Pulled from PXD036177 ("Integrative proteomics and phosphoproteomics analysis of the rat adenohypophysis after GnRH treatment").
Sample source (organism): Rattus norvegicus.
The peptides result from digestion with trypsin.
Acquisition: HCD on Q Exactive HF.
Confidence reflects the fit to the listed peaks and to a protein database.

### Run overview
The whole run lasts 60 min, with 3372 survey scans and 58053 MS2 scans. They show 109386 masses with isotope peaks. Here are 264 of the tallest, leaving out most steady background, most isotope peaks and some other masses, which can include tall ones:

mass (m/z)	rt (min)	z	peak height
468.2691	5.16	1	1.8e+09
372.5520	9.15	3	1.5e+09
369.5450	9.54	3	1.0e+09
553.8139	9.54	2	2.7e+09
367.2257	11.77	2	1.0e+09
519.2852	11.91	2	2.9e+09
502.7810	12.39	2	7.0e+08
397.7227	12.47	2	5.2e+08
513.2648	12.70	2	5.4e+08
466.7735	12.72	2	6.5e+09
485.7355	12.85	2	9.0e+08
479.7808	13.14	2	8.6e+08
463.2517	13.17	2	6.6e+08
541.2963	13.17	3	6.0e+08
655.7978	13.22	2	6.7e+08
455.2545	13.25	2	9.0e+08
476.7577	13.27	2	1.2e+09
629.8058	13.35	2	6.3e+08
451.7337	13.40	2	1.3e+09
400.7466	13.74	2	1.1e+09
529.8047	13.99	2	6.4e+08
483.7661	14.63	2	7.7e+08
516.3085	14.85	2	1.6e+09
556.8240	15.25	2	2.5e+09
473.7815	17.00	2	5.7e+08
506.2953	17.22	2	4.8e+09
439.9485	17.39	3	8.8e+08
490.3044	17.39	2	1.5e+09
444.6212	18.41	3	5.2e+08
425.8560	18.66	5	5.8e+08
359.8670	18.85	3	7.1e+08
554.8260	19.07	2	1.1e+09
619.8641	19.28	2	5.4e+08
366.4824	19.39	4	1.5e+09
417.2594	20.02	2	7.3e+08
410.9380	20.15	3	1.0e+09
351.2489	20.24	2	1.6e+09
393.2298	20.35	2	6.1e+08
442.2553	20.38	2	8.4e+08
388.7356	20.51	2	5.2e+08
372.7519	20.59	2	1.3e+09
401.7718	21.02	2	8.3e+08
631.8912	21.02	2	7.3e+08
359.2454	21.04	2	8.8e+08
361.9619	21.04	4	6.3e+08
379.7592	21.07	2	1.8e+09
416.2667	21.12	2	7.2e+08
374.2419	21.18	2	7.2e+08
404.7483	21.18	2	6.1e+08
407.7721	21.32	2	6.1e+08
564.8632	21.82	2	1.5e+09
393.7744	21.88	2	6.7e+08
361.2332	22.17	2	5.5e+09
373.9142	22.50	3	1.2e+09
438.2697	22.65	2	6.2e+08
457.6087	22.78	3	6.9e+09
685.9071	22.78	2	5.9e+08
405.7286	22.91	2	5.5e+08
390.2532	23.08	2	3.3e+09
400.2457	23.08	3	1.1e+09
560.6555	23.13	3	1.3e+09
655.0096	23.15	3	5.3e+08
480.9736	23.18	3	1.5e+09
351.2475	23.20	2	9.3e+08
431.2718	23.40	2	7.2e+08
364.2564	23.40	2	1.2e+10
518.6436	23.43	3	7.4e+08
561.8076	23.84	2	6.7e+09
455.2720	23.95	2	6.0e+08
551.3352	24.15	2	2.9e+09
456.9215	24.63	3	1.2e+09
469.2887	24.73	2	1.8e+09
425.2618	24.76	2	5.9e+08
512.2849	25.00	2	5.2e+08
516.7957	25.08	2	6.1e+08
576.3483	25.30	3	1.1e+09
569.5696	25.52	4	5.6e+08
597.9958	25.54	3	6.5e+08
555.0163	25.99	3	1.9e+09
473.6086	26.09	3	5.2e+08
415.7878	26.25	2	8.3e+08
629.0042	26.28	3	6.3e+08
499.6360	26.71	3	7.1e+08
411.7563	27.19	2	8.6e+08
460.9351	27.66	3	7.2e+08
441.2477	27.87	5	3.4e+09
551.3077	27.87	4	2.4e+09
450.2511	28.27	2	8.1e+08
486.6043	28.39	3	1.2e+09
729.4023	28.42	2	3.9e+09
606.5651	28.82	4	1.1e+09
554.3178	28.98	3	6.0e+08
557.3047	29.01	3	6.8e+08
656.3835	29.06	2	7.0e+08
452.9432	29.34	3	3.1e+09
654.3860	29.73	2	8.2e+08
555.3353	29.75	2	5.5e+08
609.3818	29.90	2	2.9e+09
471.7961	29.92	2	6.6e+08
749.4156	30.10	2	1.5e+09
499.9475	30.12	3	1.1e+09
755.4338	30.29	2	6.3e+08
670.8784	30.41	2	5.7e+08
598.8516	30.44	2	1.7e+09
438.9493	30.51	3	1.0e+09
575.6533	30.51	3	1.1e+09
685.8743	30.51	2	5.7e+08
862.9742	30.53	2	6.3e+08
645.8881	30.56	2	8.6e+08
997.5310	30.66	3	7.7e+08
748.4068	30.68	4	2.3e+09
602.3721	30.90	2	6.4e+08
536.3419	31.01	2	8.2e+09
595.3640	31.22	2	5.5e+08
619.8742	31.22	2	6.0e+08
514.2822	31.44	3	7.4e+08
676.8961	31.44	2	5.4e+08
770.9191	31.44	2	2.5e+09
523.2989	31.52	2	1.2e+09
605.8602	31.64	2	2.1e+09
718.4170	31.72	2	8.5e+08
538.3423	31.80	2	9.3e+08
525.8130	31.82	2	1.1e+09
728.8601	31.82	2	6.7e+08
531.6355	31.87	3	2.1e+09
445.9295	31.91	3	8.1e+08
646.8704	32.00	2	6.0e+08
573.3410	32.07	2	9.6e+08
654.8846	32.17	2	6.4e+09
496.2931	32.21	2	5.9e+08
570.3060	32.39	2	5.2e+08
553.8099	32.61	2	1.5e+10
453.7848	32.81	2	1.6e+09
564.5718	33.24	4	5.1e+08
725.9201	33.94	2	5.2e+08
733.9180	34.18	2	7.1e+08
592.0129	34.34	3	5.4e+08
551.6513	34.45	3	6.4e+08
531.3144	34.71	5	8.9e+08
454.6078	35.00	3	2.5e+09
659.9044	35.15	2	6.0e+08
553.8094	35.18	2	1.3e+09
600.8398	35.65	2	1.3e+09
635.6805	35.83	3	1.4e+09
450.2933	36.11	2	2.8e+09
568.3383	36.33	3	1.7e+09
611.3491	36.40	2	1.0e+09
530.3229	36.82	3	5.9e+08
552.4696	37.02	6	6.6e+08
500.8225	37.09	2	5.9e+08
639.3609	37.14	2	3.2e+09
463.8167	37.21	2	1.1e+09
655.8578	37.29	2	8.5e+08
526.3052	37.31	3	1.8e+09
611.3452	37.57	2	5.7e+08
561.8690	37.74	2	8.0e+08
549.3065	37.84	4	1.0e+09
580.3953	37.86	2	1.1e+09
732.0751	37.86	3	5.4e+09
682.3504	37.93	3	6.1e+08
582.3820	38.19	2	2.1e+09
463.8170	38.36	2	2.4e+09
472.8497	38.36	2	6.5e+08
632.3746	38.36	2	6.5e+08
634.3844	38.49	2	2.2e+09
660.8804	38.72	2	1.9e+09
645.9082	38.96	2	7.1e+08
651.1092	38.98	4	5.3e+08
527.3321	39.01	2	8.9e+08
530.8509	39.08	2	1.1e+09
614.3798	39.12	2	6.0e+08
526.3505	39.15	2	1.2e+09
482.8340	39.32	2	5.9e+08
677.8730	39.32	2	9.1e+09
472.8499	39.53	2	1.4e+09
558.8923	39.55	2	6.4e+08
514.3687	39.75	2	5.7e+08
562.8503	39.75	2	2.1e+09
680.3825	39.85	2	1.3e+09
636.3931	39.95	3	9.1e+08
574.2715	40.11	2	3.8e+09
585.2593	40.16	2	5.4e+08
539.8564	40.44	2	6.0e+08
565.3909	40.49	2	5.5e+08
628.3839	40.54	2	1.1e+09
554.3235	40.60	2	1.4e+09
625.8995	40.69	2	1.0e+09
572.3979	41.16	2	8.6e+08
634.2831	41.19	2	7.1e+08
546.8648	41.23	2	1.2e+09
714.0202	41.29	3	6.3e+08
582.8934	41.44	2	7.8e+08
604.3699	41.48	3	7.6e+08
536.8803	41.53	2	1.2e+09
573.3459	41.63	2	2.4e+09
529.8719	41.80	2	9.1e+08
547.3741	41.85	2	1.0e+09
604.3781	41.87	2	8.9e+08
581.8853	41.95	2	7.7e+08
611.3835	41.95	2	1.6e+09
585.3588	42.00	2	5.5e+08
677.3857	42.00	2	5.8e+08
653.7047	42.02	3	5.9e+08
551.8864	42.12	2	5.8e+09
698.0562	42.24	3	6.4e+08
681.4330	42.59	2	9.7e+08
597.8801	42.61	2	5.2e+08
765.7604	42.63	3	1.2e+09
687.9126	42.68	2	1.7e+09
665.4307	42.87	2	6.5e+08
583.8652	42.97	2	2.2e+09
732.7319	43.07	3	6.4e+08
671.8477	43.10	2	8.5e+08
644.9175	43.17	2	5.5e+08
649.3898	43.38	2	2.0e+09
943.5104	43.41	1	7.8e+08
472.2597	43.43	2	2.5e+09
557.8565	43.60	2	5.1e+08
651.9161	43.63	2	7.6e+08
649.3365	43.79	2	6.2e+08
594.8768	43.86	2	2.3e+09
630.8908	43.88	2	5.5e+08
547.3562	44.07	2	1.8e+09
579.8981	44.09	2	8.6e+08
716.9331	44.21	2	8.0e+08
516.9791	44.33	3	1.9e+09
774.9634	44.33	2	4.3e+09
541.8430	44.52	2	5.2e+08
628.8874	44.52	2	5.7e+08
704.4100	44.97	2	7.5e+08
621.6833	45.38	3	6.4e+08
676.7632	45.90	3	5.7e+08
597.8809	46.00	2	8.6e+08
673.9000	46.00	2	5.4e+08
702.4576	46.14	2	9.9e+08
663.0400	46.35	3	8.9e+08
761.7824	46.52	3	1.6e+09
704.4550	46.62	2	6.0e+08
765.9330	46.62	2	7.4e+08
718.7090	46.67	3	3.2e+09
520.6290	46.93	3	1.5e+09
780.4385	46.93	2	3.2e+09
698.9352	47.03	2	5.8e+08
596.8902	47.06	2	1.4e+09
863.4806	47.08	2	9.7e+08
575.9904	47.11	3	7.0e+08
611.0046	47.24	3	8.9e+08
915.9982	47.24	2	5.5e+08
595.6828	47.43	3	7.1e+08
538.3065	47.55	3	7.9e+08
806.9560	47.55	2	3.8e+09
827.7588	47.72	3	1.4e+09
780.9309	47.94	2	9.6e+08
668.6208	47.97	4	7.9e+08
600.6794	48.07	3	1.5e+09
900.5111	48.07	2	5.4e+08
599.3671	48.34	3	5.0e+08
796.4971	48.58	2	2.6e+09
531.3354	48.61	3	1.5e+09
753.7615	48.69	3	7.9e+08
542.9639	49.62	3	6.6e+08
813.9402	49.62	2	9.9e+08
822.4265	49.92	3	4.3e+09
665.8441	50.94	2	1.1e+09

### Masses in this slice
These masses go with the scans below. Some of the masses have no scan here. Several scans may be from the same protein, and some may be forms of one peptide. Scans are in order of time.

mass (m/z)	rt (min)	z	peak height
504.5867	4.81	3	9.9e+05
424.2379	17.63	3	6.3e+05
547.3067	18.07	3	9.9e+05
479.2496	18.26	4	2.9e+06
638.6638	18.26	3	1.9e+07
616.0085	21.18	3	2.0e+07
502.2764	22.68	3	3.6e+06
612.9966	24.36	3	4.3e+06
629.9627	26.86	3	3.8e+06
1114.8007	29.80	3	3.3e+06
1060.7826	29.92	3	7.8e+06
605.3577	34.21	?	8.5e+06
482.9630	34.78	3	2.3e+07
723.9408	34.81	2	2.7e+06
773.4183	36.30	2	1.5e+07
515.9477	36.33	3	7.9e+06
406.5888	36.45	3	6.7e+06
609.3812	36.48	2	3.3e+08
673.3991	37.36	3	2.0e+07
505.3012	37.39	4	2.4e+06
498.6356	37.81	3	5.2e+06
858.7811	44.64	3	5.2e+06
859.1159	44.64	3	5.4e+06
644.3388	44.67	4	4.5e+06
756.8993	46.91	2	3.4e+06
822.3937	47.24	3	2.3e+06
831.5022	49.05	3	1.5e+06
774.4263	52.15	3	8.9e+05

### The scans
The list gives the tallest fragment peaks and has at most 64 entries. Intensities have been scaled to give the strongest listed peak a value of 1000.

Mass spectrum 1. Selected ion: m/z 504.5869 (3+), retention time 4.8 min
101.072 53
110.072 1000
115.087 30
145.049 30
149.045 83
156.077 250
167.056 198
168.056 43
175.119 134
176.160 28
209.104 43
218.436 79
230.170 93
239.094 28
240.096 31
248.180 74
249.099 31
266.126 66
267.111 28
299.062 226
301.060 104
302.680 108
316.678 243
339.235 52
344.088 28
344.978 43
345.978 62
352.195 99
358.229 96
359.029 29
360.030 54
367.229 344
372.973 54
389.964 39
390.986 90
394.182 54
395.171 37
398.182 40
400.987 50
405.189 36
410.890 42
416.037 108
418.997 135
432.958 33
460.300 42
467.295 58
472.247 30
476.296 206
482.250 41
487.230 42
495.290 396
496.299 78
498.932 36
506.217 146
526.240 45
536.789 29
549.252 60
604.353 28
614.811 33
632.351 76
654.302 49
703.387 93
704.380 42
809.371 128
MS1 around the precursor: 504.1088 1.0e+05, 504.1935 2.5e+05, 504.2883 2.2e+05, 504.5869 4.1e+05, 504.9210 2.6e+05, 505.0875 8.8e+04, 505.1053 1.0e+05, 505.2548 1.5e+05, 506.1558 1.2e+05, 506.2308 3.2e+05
Fragment assignments:
175.119: y1+
809.371: y6+
230.170: cleaved tag
703.387: b5+
266.126: y4-H2O++
549.252: y4+
209.104: y3-H2O++
405.189: y6++
Shortlist: {"(tmt)-SLGTDLM(ox)NEMR": "probable"}
Source protein: Integrin beta-1 (Itgb1, P49134)

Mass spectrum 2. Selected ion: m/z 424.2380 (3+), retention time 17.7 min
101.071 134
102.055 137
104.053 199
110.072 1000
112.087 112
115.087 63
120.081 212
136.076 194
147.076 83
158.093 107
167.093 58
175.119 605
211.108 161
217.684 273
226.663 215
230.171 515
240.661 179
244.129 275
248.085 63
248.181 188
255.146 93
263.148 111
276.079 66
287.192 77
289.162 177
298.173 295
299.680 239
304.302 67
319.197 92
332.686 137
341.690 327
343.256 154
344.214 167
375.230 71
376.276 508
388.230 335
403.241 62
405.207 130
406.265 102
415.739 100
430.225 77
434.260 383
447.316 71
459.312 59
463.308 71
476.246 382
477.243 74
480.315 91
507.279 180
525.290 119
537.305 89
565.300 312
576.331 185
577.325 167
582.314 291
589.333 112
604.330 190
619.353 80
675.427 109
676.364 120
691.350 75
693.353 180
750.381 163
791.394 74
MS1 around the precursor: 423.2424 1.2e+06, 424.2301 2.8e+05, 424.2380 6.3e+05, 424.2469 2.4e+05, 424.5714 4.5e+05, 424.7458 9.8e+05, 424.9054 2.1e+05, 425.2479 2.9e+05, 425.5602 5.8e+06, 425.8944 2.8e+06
Fragment assignments:
110.072: imm H
175.119: y1+
230.171: cleaved tag
476.246: y4+
341.690: b4++
298.173: b3++
240.661: b2++
577.325: b3-H2O+
343.256: b1+
332.686: b4-H2O++
102.055: imm E
405.207: y3+
676.364: y6+
112.087: imm R-NH3
589.333: y5+
158.093: y1-NH3+
480.315: b2+
791.394: y7+
Shortlist: {"(tmt)-LHDSLATER": "secure"}
Source protein: Signal peptidase complex subunit 2 (Spcs2, D3ZD11)

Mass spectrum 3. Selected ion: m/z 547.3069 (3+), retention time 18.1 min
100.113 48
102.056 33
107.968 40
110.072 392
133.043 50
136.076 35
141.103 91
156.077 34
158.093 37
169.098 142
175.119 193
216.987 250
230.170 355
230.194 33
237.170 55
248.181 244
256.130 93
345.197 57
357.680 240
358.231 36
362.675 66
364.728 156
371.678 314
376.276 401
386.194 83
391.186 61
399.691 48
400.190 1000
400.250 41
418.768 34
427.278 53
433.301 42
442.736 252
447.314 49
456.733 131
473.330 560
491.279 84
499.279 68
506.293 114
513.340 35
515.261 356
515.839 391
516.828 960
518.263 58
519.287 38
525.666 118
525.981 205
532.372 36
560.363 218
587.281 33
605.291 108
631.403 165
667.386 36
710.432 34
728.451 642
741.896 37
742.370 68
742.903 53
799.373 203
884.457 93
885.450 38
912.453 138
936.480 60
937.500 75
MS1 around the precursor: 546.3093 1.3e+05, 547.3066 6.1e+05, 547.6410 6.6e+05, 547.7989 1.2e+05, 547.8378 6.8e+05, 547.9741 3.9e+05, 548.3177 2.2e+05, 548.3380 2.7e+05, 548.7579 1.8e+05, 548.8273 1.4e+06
Fragment assignments:
400.190: b5++
728.451: y5+
473.330: y2+
376.276: y1+
110.072: imm H
230.170: cleaved tag
371.678: b4++
560.363: y3+
799.373: b5+
631.403: y4+
364.728: y5++
169.098: int PA
912.453: b6+
456.733: b6++
605.291: b3+
256.130: int PAS
884.457: a6+
141.103: int PA-CO
362.675: b4-H2O++
391.186: b5-H2O++
518.263: b2+
237.170: y2++
133.043: imm C(cam)
710.432: y5-H2O+
587.281: b3-H2O+
Shortlist: {"(tmt)-C(cam)QSHGIPASPK(tmt)": "secure"}
Source protein: Integrin beta-1 (Itgb1, P49134)

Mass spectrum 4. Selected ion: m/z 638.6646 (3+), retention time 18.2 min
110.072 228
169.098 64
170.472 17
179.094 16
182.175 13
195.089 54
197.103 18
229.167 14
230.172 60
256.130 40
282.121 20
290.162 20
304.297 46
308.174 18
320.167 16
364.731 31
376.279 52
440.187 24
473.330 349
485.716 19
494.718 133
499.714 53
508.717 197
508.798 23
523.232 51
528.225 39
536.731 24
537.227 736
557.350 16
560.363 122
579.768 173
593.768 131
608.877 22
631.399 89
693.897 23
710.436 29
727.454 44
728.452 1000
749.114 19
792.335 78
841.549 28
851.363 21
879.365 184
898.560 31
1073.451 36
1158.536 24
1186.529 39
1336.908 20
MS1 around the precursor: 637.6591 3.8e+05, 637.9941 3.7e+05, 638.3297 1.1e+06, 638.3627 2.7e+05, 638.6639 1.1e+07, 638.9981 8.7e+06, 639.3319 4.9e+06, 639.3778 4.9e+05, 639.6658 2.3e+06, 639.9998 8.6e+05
Relative to scan 3, the neutral mass is about 274.07 Da heavier. Shared peaks include that scan's y1+, y2+, y3+, y4+, y5+ and y5++. Moved by the same mass, divided by the ion's charge: that scan's b2+ to 792.335 (b4+ here), b3+ to 879.365 (b5+ here), b4++ to 508.717 (b6++ here), b5+ to 1073.451 (b7+ here), b5++ to 537.227 (b7++ here).
Fragment assignments:
728.452: y5+
537.227: b7++
473.330: y2+
110.072: imm H
508.717: b6++
879.365: b5+
593.768: b8++
560.363: y3+
631.399: y4+
792.335: b4+
169.098: int PA
230.172: cleaved tag
195.089: int HG
499.714: b6-H2O++
376.279: y1+
256.130: int PAS
1186.529: b8+
528.225: b7-H2O++
1073.451: b7+
364.731: y5++
898.560: y7+
710.436: y5-H2O+
1158.536: a8+
282.121: int SHG
308.174: int HGI
Shortlist: {"(tmt)-C(cam)NC(cam)QSHGIPASPK(tmt)": "secure"}
Source protein: Integrin beta-1 (Itgb1, P49134)

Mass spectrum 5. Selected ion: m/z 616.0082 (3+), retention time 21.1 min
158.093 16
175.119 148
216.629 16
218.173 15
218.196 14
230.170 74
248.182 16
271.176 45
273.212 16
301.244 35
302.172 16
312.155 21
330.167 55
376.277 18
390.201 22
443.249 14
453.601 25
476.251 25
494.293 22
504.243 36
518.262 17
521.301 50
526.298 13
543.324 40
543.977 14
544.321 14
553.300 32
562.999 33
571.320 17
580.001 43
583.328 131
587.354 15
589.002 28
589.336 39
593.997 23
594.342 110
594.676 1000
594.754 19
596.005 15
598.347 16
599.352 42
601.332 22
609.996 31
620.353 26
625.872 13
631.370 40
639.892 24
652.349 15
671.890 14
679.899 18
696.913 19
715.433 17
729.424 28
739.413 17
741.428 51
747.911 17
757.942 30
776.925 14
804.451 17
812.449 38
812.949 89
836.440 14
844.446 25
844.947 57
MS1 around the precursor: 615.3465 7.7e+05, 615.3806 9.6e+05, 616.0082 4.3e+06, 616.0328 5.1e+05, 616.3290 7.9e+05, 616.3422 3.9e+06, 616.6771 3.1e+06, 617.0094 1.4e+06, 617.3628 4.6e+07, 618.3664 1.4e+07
Fragment assignments:
594.676: precursor-CH4SO+++
175.119: y1+
230.170: cleaved tag
741.428: y7+
271.176: y2-NH3+
543.324: y5+
504.243: b2+
553.300: b5++
476.251: a2+
639.892: y10-CH4SO++
390.201: b1+
158.093: y1-NH3+
652.349: b7++
671.890: y10++
526.298: y5-NH3+
Shortlist: {"(tmt)-C(cam)NPM(ox)K(tmt)PTPGTLR": "probable"}
Source protein: Endosome-lysosome associated apoptosis and autophagy regulator 1 (Elapor1, F1MAB2)

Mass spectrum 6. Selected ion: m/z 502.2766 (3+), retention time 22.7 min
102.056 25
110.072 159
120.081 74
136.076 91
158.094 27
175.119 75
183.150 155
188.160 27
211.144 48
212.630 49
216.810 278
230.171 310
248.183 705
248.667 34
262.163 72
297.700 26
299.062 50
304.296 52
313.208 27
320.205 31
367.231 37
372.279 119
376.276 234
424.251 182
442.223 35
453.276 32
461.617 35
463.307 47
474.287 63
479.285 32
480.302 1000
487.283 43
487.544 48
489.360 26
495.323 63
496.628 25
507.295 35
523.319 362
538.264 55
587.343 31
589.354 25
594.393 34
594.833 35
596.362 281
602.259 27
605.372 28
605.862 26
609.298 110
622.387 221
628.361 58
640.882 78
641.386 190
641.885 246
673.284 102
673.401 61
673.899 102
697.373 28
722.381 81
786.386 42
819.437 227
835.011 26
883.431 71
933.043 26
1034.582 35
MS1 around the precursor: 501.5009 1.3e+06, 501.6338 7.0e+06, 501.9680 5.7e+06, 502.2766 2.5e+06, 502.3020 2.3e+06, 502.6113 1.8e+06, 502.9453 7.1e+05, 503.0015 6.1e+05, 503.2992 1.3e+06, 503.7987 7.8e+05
Fragment assignments:
523.319: b3+
230.171: cleaved tag
622.387: b4+
424.251: b2+
110.072: imm H
136.076: imm Y
175.119: y1+
262.163: b3++
883.431: y7+
495.323: a3+
212.630: b2++
786.386: y6+
367.231: b1+
442.223: y7++
594.393: a4+
158.094: y1-NH3+
602.259: y4+
Shortlist: {"(tmt)-HGVVPLATYM(diox)R": "probable"}
Source protein: Large ribosomal subunit protein eL21 (Rpl21, P20280)

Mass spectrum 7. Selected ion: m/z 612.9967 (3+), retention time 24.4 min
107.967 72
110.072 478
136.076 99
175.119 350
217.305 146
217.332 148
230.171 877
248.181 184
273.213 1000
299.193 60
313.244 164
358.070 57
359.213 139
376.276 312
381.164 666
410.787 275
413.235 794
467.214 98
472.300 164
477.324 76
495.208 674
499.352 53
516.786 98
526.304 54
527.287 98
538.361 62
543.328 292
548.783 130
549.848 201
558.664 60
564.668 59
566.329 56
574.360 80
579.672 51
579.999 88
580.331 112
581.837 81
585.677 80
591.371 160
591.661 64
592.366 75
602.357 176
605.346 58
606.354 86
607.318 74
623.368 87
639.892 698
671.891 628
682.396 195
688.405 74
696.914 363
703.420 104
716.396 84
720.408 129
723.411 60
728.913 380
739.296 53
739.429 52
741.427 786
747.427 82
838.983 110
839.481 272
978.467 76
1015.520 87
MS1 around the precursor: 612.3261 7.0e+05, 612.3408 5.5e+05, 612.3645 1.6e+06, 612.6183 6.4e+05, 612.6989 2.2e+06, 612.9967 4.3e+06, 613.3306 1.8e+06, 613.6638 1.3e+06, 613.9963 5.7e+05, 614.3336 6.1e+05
Compared with scan 5, this peptide measures about 9.03 Da lighter. The peaks in common include scan 5's y1+, y5+, y7+ and y10++. Shifted by that mass, divided by the ion's charge: scan 5's b1+ to 381.164, b2+ to 495.208, b5++ to 548.783.
Fragment assignments:
230.171: cleaved tag
741.427: y7+
639.892: y10-CH4SO++
495.208: b2+
381.164: b1+
671.891: y10++
728.913: y11++
696.914: y11-CH4SO++
175.119: y1+
543.328: y5+
549.848: y8++
602.357: int PM(ox)K(tmt)
548.783: b5++
720.408: y11-NH3++
467.214: a2+
623.368: y9++
716.396: int NPM(ox)K(tmt)
607.318: precursor-NH3+++
591.661: precursor-CH4SO+++
723.411: y7-H2O+
526.304: y5-NH3+
739.296: b4+
Shortlist: {"(tmt)-C(triox)NPM(ox)K(tmt)PTPGTLR": "favoured", "(tmt)-C(triox)NP(ox)MK(tmt)PTPGTLR": "outside chance"}
The site of the modification is ambiguous.
Source protein: Endosome-lysosome associated apoptosis and autophagy regulator 1 (Elapor1, F1MAB2)

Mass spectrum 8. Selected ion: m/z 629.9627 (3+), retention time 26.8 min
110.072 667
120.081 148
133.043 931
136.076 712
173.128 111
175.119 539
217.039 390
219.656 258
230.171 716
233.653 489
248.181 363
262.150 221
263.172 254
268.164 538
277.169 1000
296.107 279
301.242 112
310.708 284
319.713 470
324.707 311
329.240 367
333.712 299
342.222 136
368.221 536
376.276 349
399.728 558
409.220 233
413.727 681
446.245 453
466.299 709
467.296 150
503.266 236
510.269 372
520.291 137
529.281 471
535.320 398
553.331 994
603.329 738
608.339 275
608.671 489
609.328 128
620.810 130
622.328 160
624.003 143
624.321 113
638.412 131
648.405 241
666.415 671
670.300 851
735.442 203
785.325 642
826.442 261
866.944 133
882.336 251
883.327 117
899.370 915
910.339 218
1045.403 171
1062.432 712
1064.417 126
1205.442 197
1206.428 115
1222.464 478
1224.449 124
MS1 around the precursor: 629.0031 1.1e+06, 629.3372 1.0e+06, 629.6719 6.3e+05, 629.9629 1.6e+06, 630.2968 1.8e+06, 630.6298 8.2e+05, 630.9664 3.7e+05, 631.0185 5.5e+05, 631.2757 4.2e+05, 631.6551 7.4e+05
Fragment assignments:
277.169: b3++
553.331: b3+
133.043: imm C(cam)
899.370: y7+
670.300: y5+
230.171: cleaved tag
1062.432: y8+
136.076: imm Y
466.299: b2+
413.727: b5++
666.415: b4+
110.072: imm H
785.325: y6+
175.119: y1+
268.164: b3-H2O++
233.653: b2++
1222.464: y9+
535.320: b3-H2O+
510.269: y4+
329.240: b1+
324.707: b4-H2O++
333.712: b4++
826.442: b5+
882.336: y7-NH3+
648.405: b4-H2O+
409.220: y3+
262.150: y2+
1205.442: y9-NH3+
1045.403: y8-NH3+
120.081: imm F
301.242: a1+
Shortlist: {"(tmt)-VHSLC(cam)YNDC(cam)TFSR": "secure"}
Source protein: Endosome-lysosome associated apoptosis and autophagy regulator 1 (Elapor1, F1MAB2)

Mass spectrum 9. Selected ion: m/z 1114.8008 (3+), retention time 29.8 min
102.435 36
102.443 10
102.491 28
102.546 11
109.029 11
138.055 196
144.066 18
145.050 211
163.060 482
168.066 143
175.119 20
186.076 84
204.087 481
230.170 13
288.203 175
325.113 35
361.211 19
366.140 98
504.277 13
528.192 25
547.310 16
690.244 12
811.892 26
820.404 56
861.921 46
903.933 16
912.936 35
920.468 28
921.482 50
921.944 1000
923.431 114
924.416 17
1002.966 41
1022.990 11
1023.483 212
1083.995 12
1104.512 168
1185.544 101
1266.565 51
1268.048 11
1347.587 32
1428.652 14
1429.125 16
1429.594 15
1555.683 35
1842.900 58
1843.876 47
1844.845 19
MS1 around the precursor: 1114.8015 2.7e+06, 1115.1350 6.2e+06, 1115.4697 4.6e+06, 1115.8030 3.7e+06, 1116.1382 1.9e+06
Fragment assignments:
921.944: Y1++
204.087: oxonium HexNAc
1023.483: Y2++
138.055: oxonium HexNAc fragment
288.203: y2+
1104.512: Y3++
168.066: oxonium HexNAc-2H2O
1185.544: Y4++
366.140: oxonium HexHexNAc
186.076: oxonium HexNAc-H2O
820.404: Y0++
1266.565: Y5++
528.192: oxonium Hex2HexNAc
175.119: y1+
361.211: b1+
144.066: oxonium HexNAc fragment
547.310: b3+
230.170: cleaved tag
504.277: y4+
Shortlist: {"(tmt)-MSVC(cam)TDN(HexNAc2Hex8)VTDLR": "probable"}
Source protein: Endosome-lysosome associated apoptosis and autophagy regulator 1 (Elapor1, F1MAB2)

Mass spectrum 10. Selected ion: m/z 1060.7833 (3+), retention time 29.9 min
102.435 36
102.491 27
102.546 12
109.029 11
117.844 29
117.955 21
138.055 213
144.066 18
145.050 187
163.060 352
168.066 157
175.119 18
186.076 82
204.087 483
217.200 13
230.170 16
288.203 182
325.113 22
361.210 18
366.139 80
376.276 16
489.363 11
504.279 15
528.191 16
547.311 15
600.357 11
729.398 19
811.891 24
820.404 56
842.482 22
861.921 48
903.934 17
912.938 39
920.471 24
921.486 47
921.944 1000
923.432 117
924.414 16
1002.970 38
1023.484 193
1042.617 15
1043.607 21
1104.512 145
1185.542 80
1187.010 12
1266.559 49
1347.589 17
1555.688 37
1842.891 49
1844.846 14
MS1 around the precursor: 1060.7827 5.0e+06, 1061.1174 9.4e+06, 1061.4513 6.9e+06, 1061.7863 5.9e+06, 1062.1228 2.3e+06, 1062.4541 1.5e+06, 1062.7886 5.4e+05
Fragment assignments:
921.944: Y1++
204.087: oxonium HexNAc
138.055: oxonium HexNAc fragment
1023.484: Y2++
288.203: y2+
168.066: oxonium HexNAc-2H2O
1104.512: Y3++
186.076: oxonium HexNAc-H2O
366.139: oxonium HexHexNAc
1185.542: Y4++
820.404: Y0++
1266.559: Y5++
1842.891: Y1+
144.066: oxonium HexNAc fragment
175.119: y1+
361.210: b1+
230.170: cleaved tag
528.191: oxonium Hex2HexNAc
547.311: b3+
504.279: y4+
Shortlist: {"(tmt)-MSVC(cam)TDN(HexNAc2Hex7)VTDLR": "probable"}
Source protein: Endosome-lysosome associated apoptosis and autophagy regulator 1 (Elapor1, F1MAB2)

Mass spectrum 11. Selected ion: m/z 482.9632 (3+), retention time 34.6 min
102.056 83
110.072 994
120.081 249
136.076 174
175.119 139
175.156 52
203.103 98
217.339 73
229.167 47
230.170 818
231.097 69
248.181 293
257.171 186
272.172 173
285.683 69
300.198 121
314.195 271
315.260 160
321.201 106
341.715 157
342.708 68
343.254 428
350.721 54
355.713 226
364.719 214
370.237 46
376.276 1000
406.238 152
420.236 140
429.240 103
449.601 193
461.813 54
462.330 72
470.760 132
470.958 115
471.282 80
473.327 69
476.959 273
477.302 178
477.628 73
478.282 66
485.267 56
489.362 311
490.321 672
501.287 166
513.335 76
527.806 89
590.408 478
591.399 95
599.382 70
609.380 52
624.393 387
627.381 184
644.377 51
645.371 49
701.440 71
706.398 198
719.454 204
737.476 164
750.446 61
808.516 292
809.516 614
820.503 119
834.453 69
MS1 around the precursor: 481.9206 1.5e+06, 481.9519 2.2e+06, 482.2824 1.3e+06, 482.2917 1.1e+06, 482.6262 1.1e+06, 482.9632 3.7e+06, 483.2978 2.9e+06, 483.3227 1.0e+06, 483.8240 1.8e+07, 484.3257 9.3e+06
Fragment assignments:
376.276: y1+
110.072: imm H
230.170: cleaved tag
490.321: b2+
590.408: y3+
343.254: b1+
489.362: y2+
476.959: precursor-H2O+++
314.195: b3++
120.081: imm F
355.713: b4-H2O++
364.719: b4++
719.454: y4+
627.381: b3+
315.260: a1+
420.236: b5-H2O++
470.760: b6-H2O++
820.503: y5+
429.240: b5++
203.103: int TE-CO
102.056: imm E
462.330: a2+
701.440: y4-H2O+
599.382: a3+
231.097: int TE
Shortlist: {"(tmt)-LFHTETLK(tmt)": "secure"}
Source protein: Rho guanine nucleotide exchange factor 10 (Arhgef10, A6IWD5)

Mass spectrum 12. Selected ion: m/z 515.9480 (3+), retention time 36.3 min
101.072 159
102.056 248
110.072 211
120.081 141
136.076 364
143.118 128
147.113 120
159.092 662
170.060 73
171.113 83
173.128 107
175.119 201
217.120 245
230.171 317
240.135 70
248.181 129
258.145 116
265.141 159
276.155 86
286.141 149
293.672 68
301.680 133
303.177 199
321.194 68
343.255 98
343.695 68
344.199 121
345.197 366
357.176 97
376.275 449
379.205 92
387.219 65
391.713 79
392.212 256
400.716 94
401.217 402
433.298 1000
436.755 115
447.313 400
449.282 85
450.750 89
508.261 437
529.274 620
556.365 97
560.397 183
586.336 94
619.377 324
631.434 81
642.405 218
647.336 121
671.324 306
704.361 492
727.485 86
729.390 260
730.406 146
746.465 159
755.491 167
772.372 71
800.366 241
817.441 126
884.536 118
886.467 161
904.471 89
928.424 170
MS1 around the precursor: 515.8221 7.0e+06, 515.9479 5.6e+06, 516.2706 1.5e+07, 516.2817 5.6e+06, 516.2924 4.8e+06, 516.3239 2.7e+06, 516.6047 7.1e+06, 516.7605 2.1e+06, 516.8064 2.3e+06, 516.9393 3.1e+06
Fragment assignments:
529.274: y4+
704.361: b5+
230.171: cleaved tag
729.390: y6+
102.056: imm E
175.119: y1+
303.177: y2+
886.467: b7-H2O+
265.141: y4++
101.072: imm Q
817.441: b6+
647.336: b4+
343.255: b1+
904.471: b7+
Shortlist: {"(tmt)-LC(cam)SGGISLPEQR": "secure"}
Source protein: Endosome-lysosome associated apoptosis and autophagy regulator 1 (Elapor1, F1MAB2)

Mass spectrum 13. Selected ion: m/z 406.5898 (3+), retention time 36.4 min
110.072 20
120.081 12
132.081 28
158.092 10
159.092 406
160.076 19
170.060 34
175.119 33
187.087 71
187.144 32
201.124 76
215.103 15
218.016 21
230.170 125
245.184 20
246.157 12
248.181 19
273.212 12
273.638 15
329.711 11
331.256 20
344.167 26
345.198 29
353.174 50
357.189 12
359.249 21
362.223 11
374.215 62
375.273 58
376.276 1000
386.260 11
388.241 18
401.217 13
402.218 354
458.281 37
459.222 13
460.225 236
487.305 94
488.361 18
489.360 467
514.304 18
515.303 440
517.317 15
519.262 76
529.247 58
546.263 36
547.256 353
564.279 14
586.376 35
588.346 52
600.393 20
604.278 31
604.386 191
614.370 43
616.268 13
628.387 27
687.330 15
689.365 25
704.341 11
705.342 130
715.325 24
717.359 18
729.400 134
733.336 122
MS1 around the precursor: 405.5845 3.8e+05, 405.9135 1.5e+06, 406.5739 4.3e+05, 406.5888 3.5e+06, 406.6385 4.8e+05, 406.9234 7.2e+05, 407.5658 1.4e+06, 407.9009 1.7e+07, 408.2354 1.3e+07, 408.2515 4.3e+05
Fragment assignments:
376.276: y1+
489.360: y2+
515.303: b3+
402.218: b2+
604.386: y3+
729.400: b5+
230.170: cleaved tag
487.305: a3+
614.370: b4+
586.376: y3-H2O+
359.249: y1-NH3+
245.184: y2++
215.103: int VD
Shortlist: {"(tmt)-GDIVDIK(tmt)": "probable"}
Source protein: Large ribosomal subunit protein eL21 (Rpl21, P20280)

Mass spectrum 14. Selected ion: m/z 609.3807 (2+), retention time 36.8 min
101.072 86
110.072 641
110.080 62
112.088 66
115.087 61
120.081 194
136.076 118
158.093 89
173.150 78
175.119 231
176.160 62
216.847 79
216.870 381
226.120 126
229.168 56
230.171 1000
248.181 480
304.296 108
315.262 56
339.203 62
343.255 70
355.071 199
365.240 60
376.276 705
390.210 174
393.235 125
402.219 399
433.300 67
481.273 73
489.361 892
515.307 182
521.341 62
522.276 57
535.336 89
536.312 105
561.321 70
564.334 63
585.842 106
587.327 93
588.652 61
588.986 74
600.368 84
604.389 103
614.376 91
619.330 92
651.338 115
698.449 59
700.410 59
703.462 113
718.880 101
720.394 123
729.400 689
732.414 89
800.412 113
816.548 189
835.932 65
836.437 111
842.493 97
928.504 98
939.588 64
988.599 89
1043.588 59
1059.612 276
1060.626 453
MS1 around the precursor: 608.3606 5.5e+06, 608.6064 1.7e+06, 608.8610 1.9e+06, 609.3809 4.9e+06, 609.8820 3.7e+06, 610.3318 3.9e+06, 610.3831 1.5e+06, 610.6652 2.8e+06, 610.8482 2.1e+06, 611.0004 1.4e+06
The same neutral mass as scan 13, in a different charge state and at about the same time. Shared peaks include scan 13's b2+, b3+, b4+, b5+, y1+, y2+ and y3+.
Fragment assignments:
230.171: cleaved tag
489.361: y2+
376.276: y1+
729.400: b5+
402.219: b2+
816.548: y5+
515.307: b3+
703.462: y4+
604.389: y3+
842.493: b6+
614.376: b4+
600.368: precursor-H2O++
Shortlist: {"(tmt)-GDIVDIK(tmt)": "probable"}
Source protein: Large ribosomal subunit protein eL21 (Rpl21, P20280)

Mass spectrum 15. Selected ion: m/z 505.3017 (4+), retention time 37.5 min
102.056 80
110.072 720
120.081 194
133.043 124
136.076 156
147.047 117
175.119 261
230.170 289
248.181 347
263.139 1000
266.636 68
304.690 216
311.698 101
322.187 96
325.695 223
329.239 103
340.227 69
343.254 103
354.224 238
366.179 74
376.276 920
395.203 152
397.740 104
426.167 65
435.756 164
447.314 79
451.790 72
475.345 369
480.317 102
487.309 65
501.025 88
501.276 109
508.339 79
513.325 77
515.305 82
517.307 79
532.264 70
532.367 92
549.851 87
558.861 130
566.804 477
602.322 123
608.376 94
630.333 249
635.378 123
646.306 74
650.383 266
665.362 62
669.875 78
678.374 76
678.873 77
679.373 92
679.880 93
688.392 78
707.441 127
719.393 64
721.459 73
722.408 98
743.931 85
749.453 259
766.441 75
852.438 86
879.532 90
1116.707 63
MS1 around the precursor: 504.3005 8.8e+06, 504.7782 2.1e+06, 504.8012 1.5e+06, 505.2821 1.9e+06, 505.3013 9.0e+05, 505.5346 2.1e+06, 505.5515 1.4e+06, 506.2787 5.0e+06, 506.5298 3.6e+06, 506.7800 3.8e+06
Fragment assignments:
376.276: y1+
110.072: imm H
475.345: y2+
230.170: cleaved tag
532.367: y3+
879.532: b6+
102.056: imm E
517.307: b8++
766.441: b5+
366.179: int PGPGG
Shortlist: {"(tmt)-SLAQHIPGPGGIEGVK(tmt)": "probable"}
Source protein: Syntaxin-binding protein 5 (Stxbp5, Q9WU70)
Apparently also in the isolation window: (tmt)-LHQVYFDAPSC(cam)VK(tmt)/4 at m/z 506.28, with b2+ 480.317, b3+ 608.376, y3+ 635.378, b4+ 707.441, y4+ 722.408

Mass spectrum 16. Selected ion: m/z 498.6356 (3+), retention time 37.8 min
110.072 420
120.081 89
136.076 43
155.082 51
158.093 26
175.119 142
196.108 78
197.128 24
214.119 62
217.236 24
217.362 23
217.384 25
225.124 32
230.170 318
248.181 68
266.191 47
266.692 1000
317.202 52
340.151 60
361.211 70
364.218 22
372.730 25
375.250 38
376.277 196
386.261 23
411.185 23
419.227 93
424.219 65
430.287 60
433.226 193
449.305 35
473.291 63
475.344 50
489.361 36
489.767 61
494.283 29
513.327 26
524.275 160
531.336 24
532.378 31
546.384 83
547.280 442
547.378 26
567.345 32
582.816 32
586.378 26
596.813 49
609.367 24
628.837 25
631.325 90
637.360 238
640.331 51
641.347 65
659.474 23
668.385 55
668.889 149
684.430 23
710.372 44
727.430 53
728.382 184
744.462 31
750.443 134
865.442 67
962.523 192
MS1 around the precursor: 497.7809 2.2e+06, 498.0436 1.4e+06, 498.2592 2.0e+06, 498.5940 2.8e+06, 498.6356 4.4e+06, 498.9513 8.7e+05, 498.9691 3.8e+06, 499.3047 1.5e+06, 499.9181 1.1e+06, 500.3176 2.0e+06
Fragment assignments:
266.692: y2++
230.170: cleaved tag
637.360: b3+
962.523: b6+
524.275: b2+
175.119: y1+
750.443: b4+
361.211: b1+
727.430: y4-NH3+
136.076: imm Y
567.345: y7++
532.378: y2+
744.462: y4+
158.093: y1-NH3+
372.730: y4++
609.367: a3+
364.218: y4-NH3++
Shortlist: {"(tmt)-MYLLPDK(tmt)R": "secure"}
Source protein: Extended synaptotagmin 2 (Esyt2, A0ABK0L8J3)

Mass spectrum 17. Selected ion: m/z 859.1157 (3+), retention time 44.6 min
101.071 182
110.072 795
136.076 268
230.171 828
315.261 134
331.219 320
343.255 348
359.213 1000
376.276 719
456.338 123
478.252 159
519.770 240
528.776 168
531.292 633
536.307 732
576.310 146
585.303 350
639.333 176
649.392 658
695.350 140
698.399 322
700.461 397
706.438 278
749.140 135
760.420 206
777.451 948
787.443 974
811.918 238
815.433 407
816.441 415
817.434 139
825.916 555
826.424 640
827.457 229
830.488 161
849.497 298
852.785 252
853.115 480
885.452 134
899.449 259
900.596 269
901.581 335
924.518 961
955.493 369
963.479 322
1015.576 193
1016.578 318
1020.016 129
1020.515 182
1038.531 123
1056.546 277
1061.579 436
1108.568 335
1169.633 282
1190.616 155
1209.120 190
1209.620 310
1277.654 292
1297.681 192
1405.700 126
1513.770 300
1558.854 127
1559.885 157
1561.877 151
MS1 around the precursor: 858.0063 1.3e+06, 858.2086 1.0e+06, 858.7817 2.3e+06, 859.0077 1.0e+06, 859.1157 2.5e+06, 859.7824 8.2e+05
Fragment assignments:
359.213: b1+
924.518: y5+
777.451: y4+
230.171: cleaved tag
110.072: imm H
536.307: y2+
376.276: y1+
649.392: y3+
826.424: b12++ isotope
531.292: y6++
825.916: b12++
853.115: precursor-NH3+++
1061.579: y6+
955.493: b6+
585.303: b3+
1108.568: y16++
698.399: b4+
963.479: b14++
331.219: a1+
1513.770: b11+
1277.654: y8+
1169.633: b8+
1056.546: b7+
899.449: b13++
852.785: precursor-H2O+++
760.420: y4-NH3+
1297.681: b9+
101.071: imm Q
1020.515: b15++ isotope
639.333: y8++
1190.616: y7+
1020.016: b15++
1405.700: y9+
1038.531: b7-H2O+
Shortlist: {"(tmt)-EPEIQETLQSEHFQLC(cam)K(tmt) via the M+1 peak": "secure"}
Source protein: Syntaxin-binding protein 5 (Stxbp5, Q9WU70)

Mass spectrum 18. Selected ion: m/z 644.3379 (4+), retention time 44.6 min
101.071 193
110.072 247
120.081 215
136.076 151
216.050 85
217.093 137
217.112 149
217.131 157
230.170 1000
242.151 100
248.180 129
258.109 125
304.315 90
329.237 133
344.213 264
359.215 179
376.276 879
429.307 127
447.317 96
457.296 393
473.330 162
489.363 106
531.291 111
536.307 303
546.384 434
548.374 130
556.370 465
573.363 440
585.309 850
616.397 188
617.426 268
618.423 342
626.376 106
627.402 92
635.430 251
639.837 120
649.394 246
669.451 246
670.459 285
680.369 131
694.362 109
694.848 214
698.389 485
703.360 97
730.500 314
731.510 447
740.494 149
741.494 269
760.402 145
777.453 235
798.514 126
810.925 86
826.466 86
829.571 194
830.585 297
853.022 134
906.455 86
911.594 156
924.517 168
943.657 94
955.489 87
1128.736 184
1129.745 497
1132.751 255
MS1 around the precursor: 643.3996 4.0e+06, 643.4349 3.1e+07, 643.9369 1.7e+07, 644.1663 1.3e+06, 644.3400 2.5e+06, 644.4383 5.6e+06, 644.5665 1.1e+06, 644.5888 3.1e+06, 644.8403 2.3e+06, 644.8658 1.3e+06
Fragment assignments:
230.170: cleaved tag
376.276: y1+
585.309: b3+
698.389: b4+
536.307: y2+
110.072: imm H
649.394: y3+
777.453: y4+
120.081: imm F
694.848: y9-NH3++
101.071: imm Q
359.215: b1+
924.517: y5+
680.369: b4-H2O+
639.837: precursor-H2O++++
531.291: y6++
694.362: y9-H2O++
703.360: y9++
955.489: b6+
826.466: b5+
Shortlist: {"(tmt)-EPEIQETLQSEHFQLC(cam)K(tmt)": "secure"}
Source protein: Syntaxin-binding protein 5 (Stxbp5, Q9WU70)
Apparently also in the isolation window: (tmt)-NLVLAGIK(tmt)/2 at m/z 643.43, with b2+ 457.296, y2+ 489.363, y3+ 546.384, b3+ 556.370, b4+ 669.451, y5+ 730.500, y6+ 829.571

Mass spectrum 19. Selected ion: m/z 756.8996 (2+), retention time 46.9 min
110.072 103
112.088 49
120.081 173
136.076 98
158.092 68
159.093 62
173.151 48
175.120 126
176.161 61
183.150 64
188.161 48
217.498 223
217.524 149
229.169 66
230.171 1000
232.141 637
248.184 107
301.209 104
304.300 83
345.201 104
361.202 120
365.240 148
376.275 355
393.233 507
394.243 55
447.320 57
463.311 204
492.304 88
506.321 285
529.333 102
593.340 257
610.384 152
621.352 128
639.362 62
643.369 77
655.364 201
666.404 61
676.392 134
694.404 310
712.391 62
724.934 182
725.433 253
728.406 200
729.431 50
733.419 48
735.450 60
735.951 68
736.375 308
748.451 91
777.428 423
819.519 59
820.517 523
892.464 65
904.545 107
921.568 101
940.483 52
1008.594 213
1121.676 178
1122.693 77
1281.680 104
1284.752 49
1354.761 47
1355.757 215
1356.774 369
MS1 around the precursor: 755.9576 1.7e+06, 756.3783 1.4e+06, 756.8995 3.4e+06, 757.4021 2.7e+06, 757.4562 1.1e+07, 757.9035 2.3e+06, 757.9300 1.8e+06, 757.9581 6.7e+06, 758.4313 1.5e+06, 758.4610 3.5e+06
Fragment assignments:
230.171: cleaved tag
232.141: y2+
393.233: b1+
777.428: y7+
736.375: b4+
120.081: imm F
365.240: a1+
621.352: b3+
175.120: y1+
1281.680: b9+
136.076: imm Y
492.304: b2+
158.092: y1-NH3+
892.464: y8+
112.088: imm R-NH3
Shortlist: {"(tmt)-YVEN(deam)FGLIDGR": "secure"}
Source protein: Signal peptidase complex subunit 2 (Spcs2, D3ZD11)

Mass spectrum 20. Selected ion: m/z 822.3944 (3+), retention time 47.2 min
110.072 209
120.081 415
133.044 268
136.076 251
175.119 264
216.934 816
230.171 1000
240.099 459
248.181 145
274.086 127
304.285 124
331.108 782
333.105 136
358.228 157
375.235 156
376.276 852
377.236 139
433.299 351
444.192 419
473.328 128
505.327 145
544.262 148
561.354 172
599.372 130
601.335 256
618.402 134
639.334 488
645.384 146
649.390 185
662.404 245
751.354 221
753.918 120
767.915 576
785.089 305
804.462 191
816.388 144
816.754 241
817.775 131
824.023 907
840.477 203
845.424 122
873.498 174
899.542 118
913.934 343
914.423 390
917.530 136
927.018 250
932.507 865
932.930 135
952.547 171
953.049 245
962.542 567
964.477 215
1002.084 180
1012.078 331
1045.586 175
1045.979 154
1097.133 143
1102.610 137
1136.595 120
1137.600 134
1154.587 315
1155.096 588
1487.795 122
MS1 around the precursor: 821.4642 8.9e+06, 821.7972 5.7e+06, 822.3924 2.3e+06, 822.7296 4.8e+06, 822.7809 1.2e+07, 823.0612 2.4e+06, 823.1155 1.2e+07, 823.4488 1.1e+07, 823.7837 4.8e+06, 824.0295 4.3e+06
Fragment assignments:
230.171: cleaved tag
639.334: b3+
120.081: imm F
913.934: y16++
175.119: y1+
601.335: y5+
136.076: imm Y
751.354: b11++
964.477: y8+
110.072: imm H
375.235: y3+
1045.979: b16++
816.388: precursor-H2O+++
377.236: b1+
932.930: b14++
845.424: b5-H2O+
Shortlist: {"(tmt)-FFDHSGTLVMDAYEPEISR plus a sodium ion in place of a proton (+21.982 Da), site not determined": "outside chance"}
Source protein: Signal peptidase complex subunit 2 (Spcs2, D3ZD11), if the peptide is right

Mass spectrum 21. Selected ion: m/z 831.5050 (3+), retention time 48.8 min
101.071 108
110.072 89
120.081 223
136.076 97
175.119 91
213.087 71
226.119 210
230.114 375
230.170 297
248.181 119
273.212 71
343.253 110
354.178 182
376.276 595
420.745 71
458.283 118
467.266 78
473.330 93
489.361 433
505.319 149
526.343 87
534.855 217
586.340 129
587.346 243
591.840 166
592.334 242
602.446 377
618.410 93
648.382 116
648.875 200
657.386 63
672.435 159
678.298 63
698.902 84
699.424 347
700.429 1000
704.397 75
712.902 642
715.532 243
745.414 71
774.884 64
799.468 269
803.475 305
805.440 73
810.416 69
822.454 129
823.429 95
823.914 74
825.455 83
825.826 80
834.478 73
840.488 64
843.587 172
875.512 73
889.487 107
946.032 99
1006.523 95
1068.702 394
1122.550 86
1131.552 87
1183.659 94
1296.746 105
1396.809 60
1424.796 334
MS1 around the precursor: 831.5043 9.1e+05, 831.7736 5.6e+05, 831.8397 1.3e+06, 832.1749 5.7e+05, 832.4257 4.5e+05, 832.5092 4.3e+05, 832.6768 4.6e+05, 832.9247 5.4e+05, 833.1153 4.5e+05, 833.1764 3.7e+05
Fragment assignments:
712.902: b10++
376.276: y1+
489.361: y2+
1068.702: y7+
602.446: y3+
1424.796: b10+
230.170: cleaved tag
715.532: y4+
592.334: b8++
534.855: y7++
226.119: int QP
648.875: b9++
354.178: int QPQ
843.587: y5+
343.253: b1+
101.071: imm Q
889.487: b13++
1296.746: b9+
946.032: b14++
1183.659: b8+
526.343: y7-NH3++
825.455: b12++
825.826: precursor-NH3+++
467.266: int IQPQ
704.397: b10-NH3++
875.512: y13-H2O++
420.745: b5++
840.488: b5+
1396.809: a10+
Shortlist: {"(tmt)-LRPEDITQ(deam)IQPQQLLLK(tmt)": "probable"}
Source protein: Integrin beta-1 (Itgb1, P49134)

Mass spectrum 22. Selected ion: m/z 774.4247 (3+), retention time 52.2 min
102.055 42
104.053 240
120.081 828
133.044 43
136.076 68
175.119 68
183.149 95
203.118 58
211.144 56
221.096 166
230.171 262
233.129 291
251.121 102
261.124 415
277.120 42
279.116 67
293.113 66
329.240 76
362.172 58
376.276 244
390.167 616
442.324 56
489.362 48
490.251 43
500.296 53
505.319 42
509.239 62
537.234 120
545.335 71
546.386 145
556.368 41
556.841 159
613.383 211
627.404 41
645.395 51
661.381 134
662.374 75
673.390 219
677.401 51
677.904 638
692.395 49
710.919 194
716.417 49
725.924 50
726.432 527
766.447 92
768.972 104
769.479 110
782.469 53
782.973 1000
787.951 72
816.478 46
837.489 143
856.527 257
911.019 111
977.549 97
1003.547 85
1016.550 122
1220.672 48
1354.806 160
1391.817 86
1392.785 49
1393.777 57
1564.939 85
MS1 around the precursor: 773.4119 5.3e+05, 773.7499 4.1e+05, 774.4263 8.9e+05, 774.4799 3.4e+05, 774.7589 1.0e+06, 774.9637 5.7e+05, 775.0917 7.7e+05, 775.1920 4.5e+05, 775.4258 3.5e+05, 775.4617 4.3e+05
Fragment assignments:
782.973: b10++
120.081: imm F
677.904: b8++
390.167: int PYE
726.432: b9++
261.124: int PY
233.129: int PY-CO
230.171: cleaved tag
104.053: imm M
613.383: b7++
221.096: y2+
1354.806: b8+
556.841: b6++
537.234: int PYEF
251.121: int FM-CO
977.549: b13++
183.149: int PI-CO
1564.939: b10+
136.076: imm Y
279.116: int FM
293.113: int YE
211.144: int PI
500.296: b5++
102.055: imm E
277.120: int EF
Shortlist: {"(tmt)-GK(tmt)EPELLEPIPYEFMA": "secure"}
Source protein: Large ribosomal subunit protein eL21 (Rpl21, P20280)

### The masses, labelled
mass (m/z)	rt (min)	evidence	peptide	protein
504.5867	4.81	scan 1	(tmt)-SLGTDLM(ox)NEMR	Itgb1
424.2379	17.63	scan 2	(tmt)-LHDSLATER	Spcs2
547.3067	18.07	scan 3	(tmt)-C(cam)QSHGIPASPK(tmt)	Itgb1
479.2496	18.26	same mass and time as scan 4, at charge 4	(tmt)-C(cam)NC(cam)QSHGIPASPK(tmt)	Itgb1
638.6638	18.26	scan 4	(tmt)-C(cam)NC(cam)QSHGIPASPK(tmt)	Itgb1
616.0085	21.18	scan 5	(tmt)-C(cam)NPM(ox)K(tmt)PTPGTLR	Elapor1
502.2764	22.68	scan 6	(tmt)-HGVVPLATYM(diox)R	Rpl21
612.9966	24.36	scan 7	(tmt)-C(triox)NPM(ox)K(tmt)PTPGTLR (site uncertain)	Elapor1
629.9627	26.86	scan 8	(tmt)-VHSLC(cam)YNDC(cam)TFSR	Elapor1
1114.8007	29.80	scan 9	(tmt)-MSVC(cam)TDN(HexNAc2Hex8)VTDLR	Elapor1
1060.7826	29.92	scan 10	(tmt)-MSVC(cam)TDN(HexNAc2Hex7)VTDLR	Elapor1
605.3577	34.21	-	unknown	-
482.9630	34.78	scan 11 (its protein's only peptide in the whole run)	(tmt)-LFHTETLK(tmt)	Arhgef10 (rests on one peptide)
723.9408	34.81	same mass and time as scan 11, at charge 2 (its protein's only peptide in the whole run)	(tmt)-LFHTETLK(tmt)	Arhgef10 (rests on one peptide)
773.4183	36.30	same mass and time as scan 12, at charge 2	(tmt)-LC(cam)SGGISLPEQR	Elapor1
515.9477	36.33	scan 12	(tmt)-LC(cam)SGGISLPEQR	Elapor1
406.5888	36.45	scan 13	(tmt)-GDIVDIK(tmt)	Rpl21
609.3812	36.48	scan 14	(tmt)-GDIVDIK(tmt)	Rpl21
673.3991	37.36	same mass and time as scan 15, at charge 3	(tmt)-SLAQHIPGPGGIEGVK(tmt)	Stxbp5
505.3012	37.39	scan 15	(tmt)-SLAQHIPGPGGIEGVK(tmt)	Stxbp5
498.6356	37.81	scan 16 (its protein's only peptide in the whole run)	(tmt)-MYLLPDK(tmt)R	Esyt2 (rests on one peptide)
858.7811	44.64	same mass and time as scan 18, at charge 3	(tmt)-EPEIQETLQSEHFQLC(cam)K(tmt)	Stxbp5
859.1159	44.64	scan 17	(tmt)-EPEIQETLQSEHFQLC(cam)K(tmt) via the M+1 peak	Stxbp5
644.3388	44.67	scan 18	(tmt)-EPEIQETLQSEHFQLC(cam)K(tmt)	Stxbp5
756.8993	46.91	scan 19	(tmt)-YVEN(deam)FGLIDGR	Spcs2
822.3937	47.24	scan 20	(tmt)-FFDHSGTLVMDAYEPEISR + a sodium ion in place of a proton (+21.982 Da) (site open) (only a guess)	Spcs2, if the peptide is right
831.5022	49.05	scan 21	(tmt)-LRPEDITQ(deam)IQPQQLLLK(tmt)	Itgb1
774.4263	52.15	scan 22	(tmt)-GK(tmt)EPELLEPIPYEFMA	Rpl21

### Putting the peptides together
- Scans 1, 3, 4 and 21: 4 peptides of Integrin beta-1 (Itgb1, P49134). These scans cover residues 106-122, 164-174 and 465-477 of its 799 residues.
- Scans 2 and 19: 2 peptides of Signal peptidase complex subunit 2 (Spcs2, D3ZD11). These scans cover residues 74-84 and 215-223 of its 226 residues. Scan 20 may belong here too.
- Scans 5, 7, 8, 9, 10 and 12: 4 peptides of Endosome-lysosome associated apoptosis and autophagy regulator 1 (Elapor1, F1MAB2). These scans cover residues 650-662, 711-722, 820-831 and 887-898 of its 1004 residues.
- Scans 6, 13, 14 and 22: 3 peptides of Large ribosomal subunit protein eL21 (Rpl21, P20280). These scans cover residues 22-32, 37-43 and 145-160 of its 160 residues.
- Scans 15, 17 and 18: 2 peptides of Syntaxin-binding protein 5 (Stxbp5, Q9WU70). These scans cover residues 35-51 and 1077-1092 of its 1152 residues.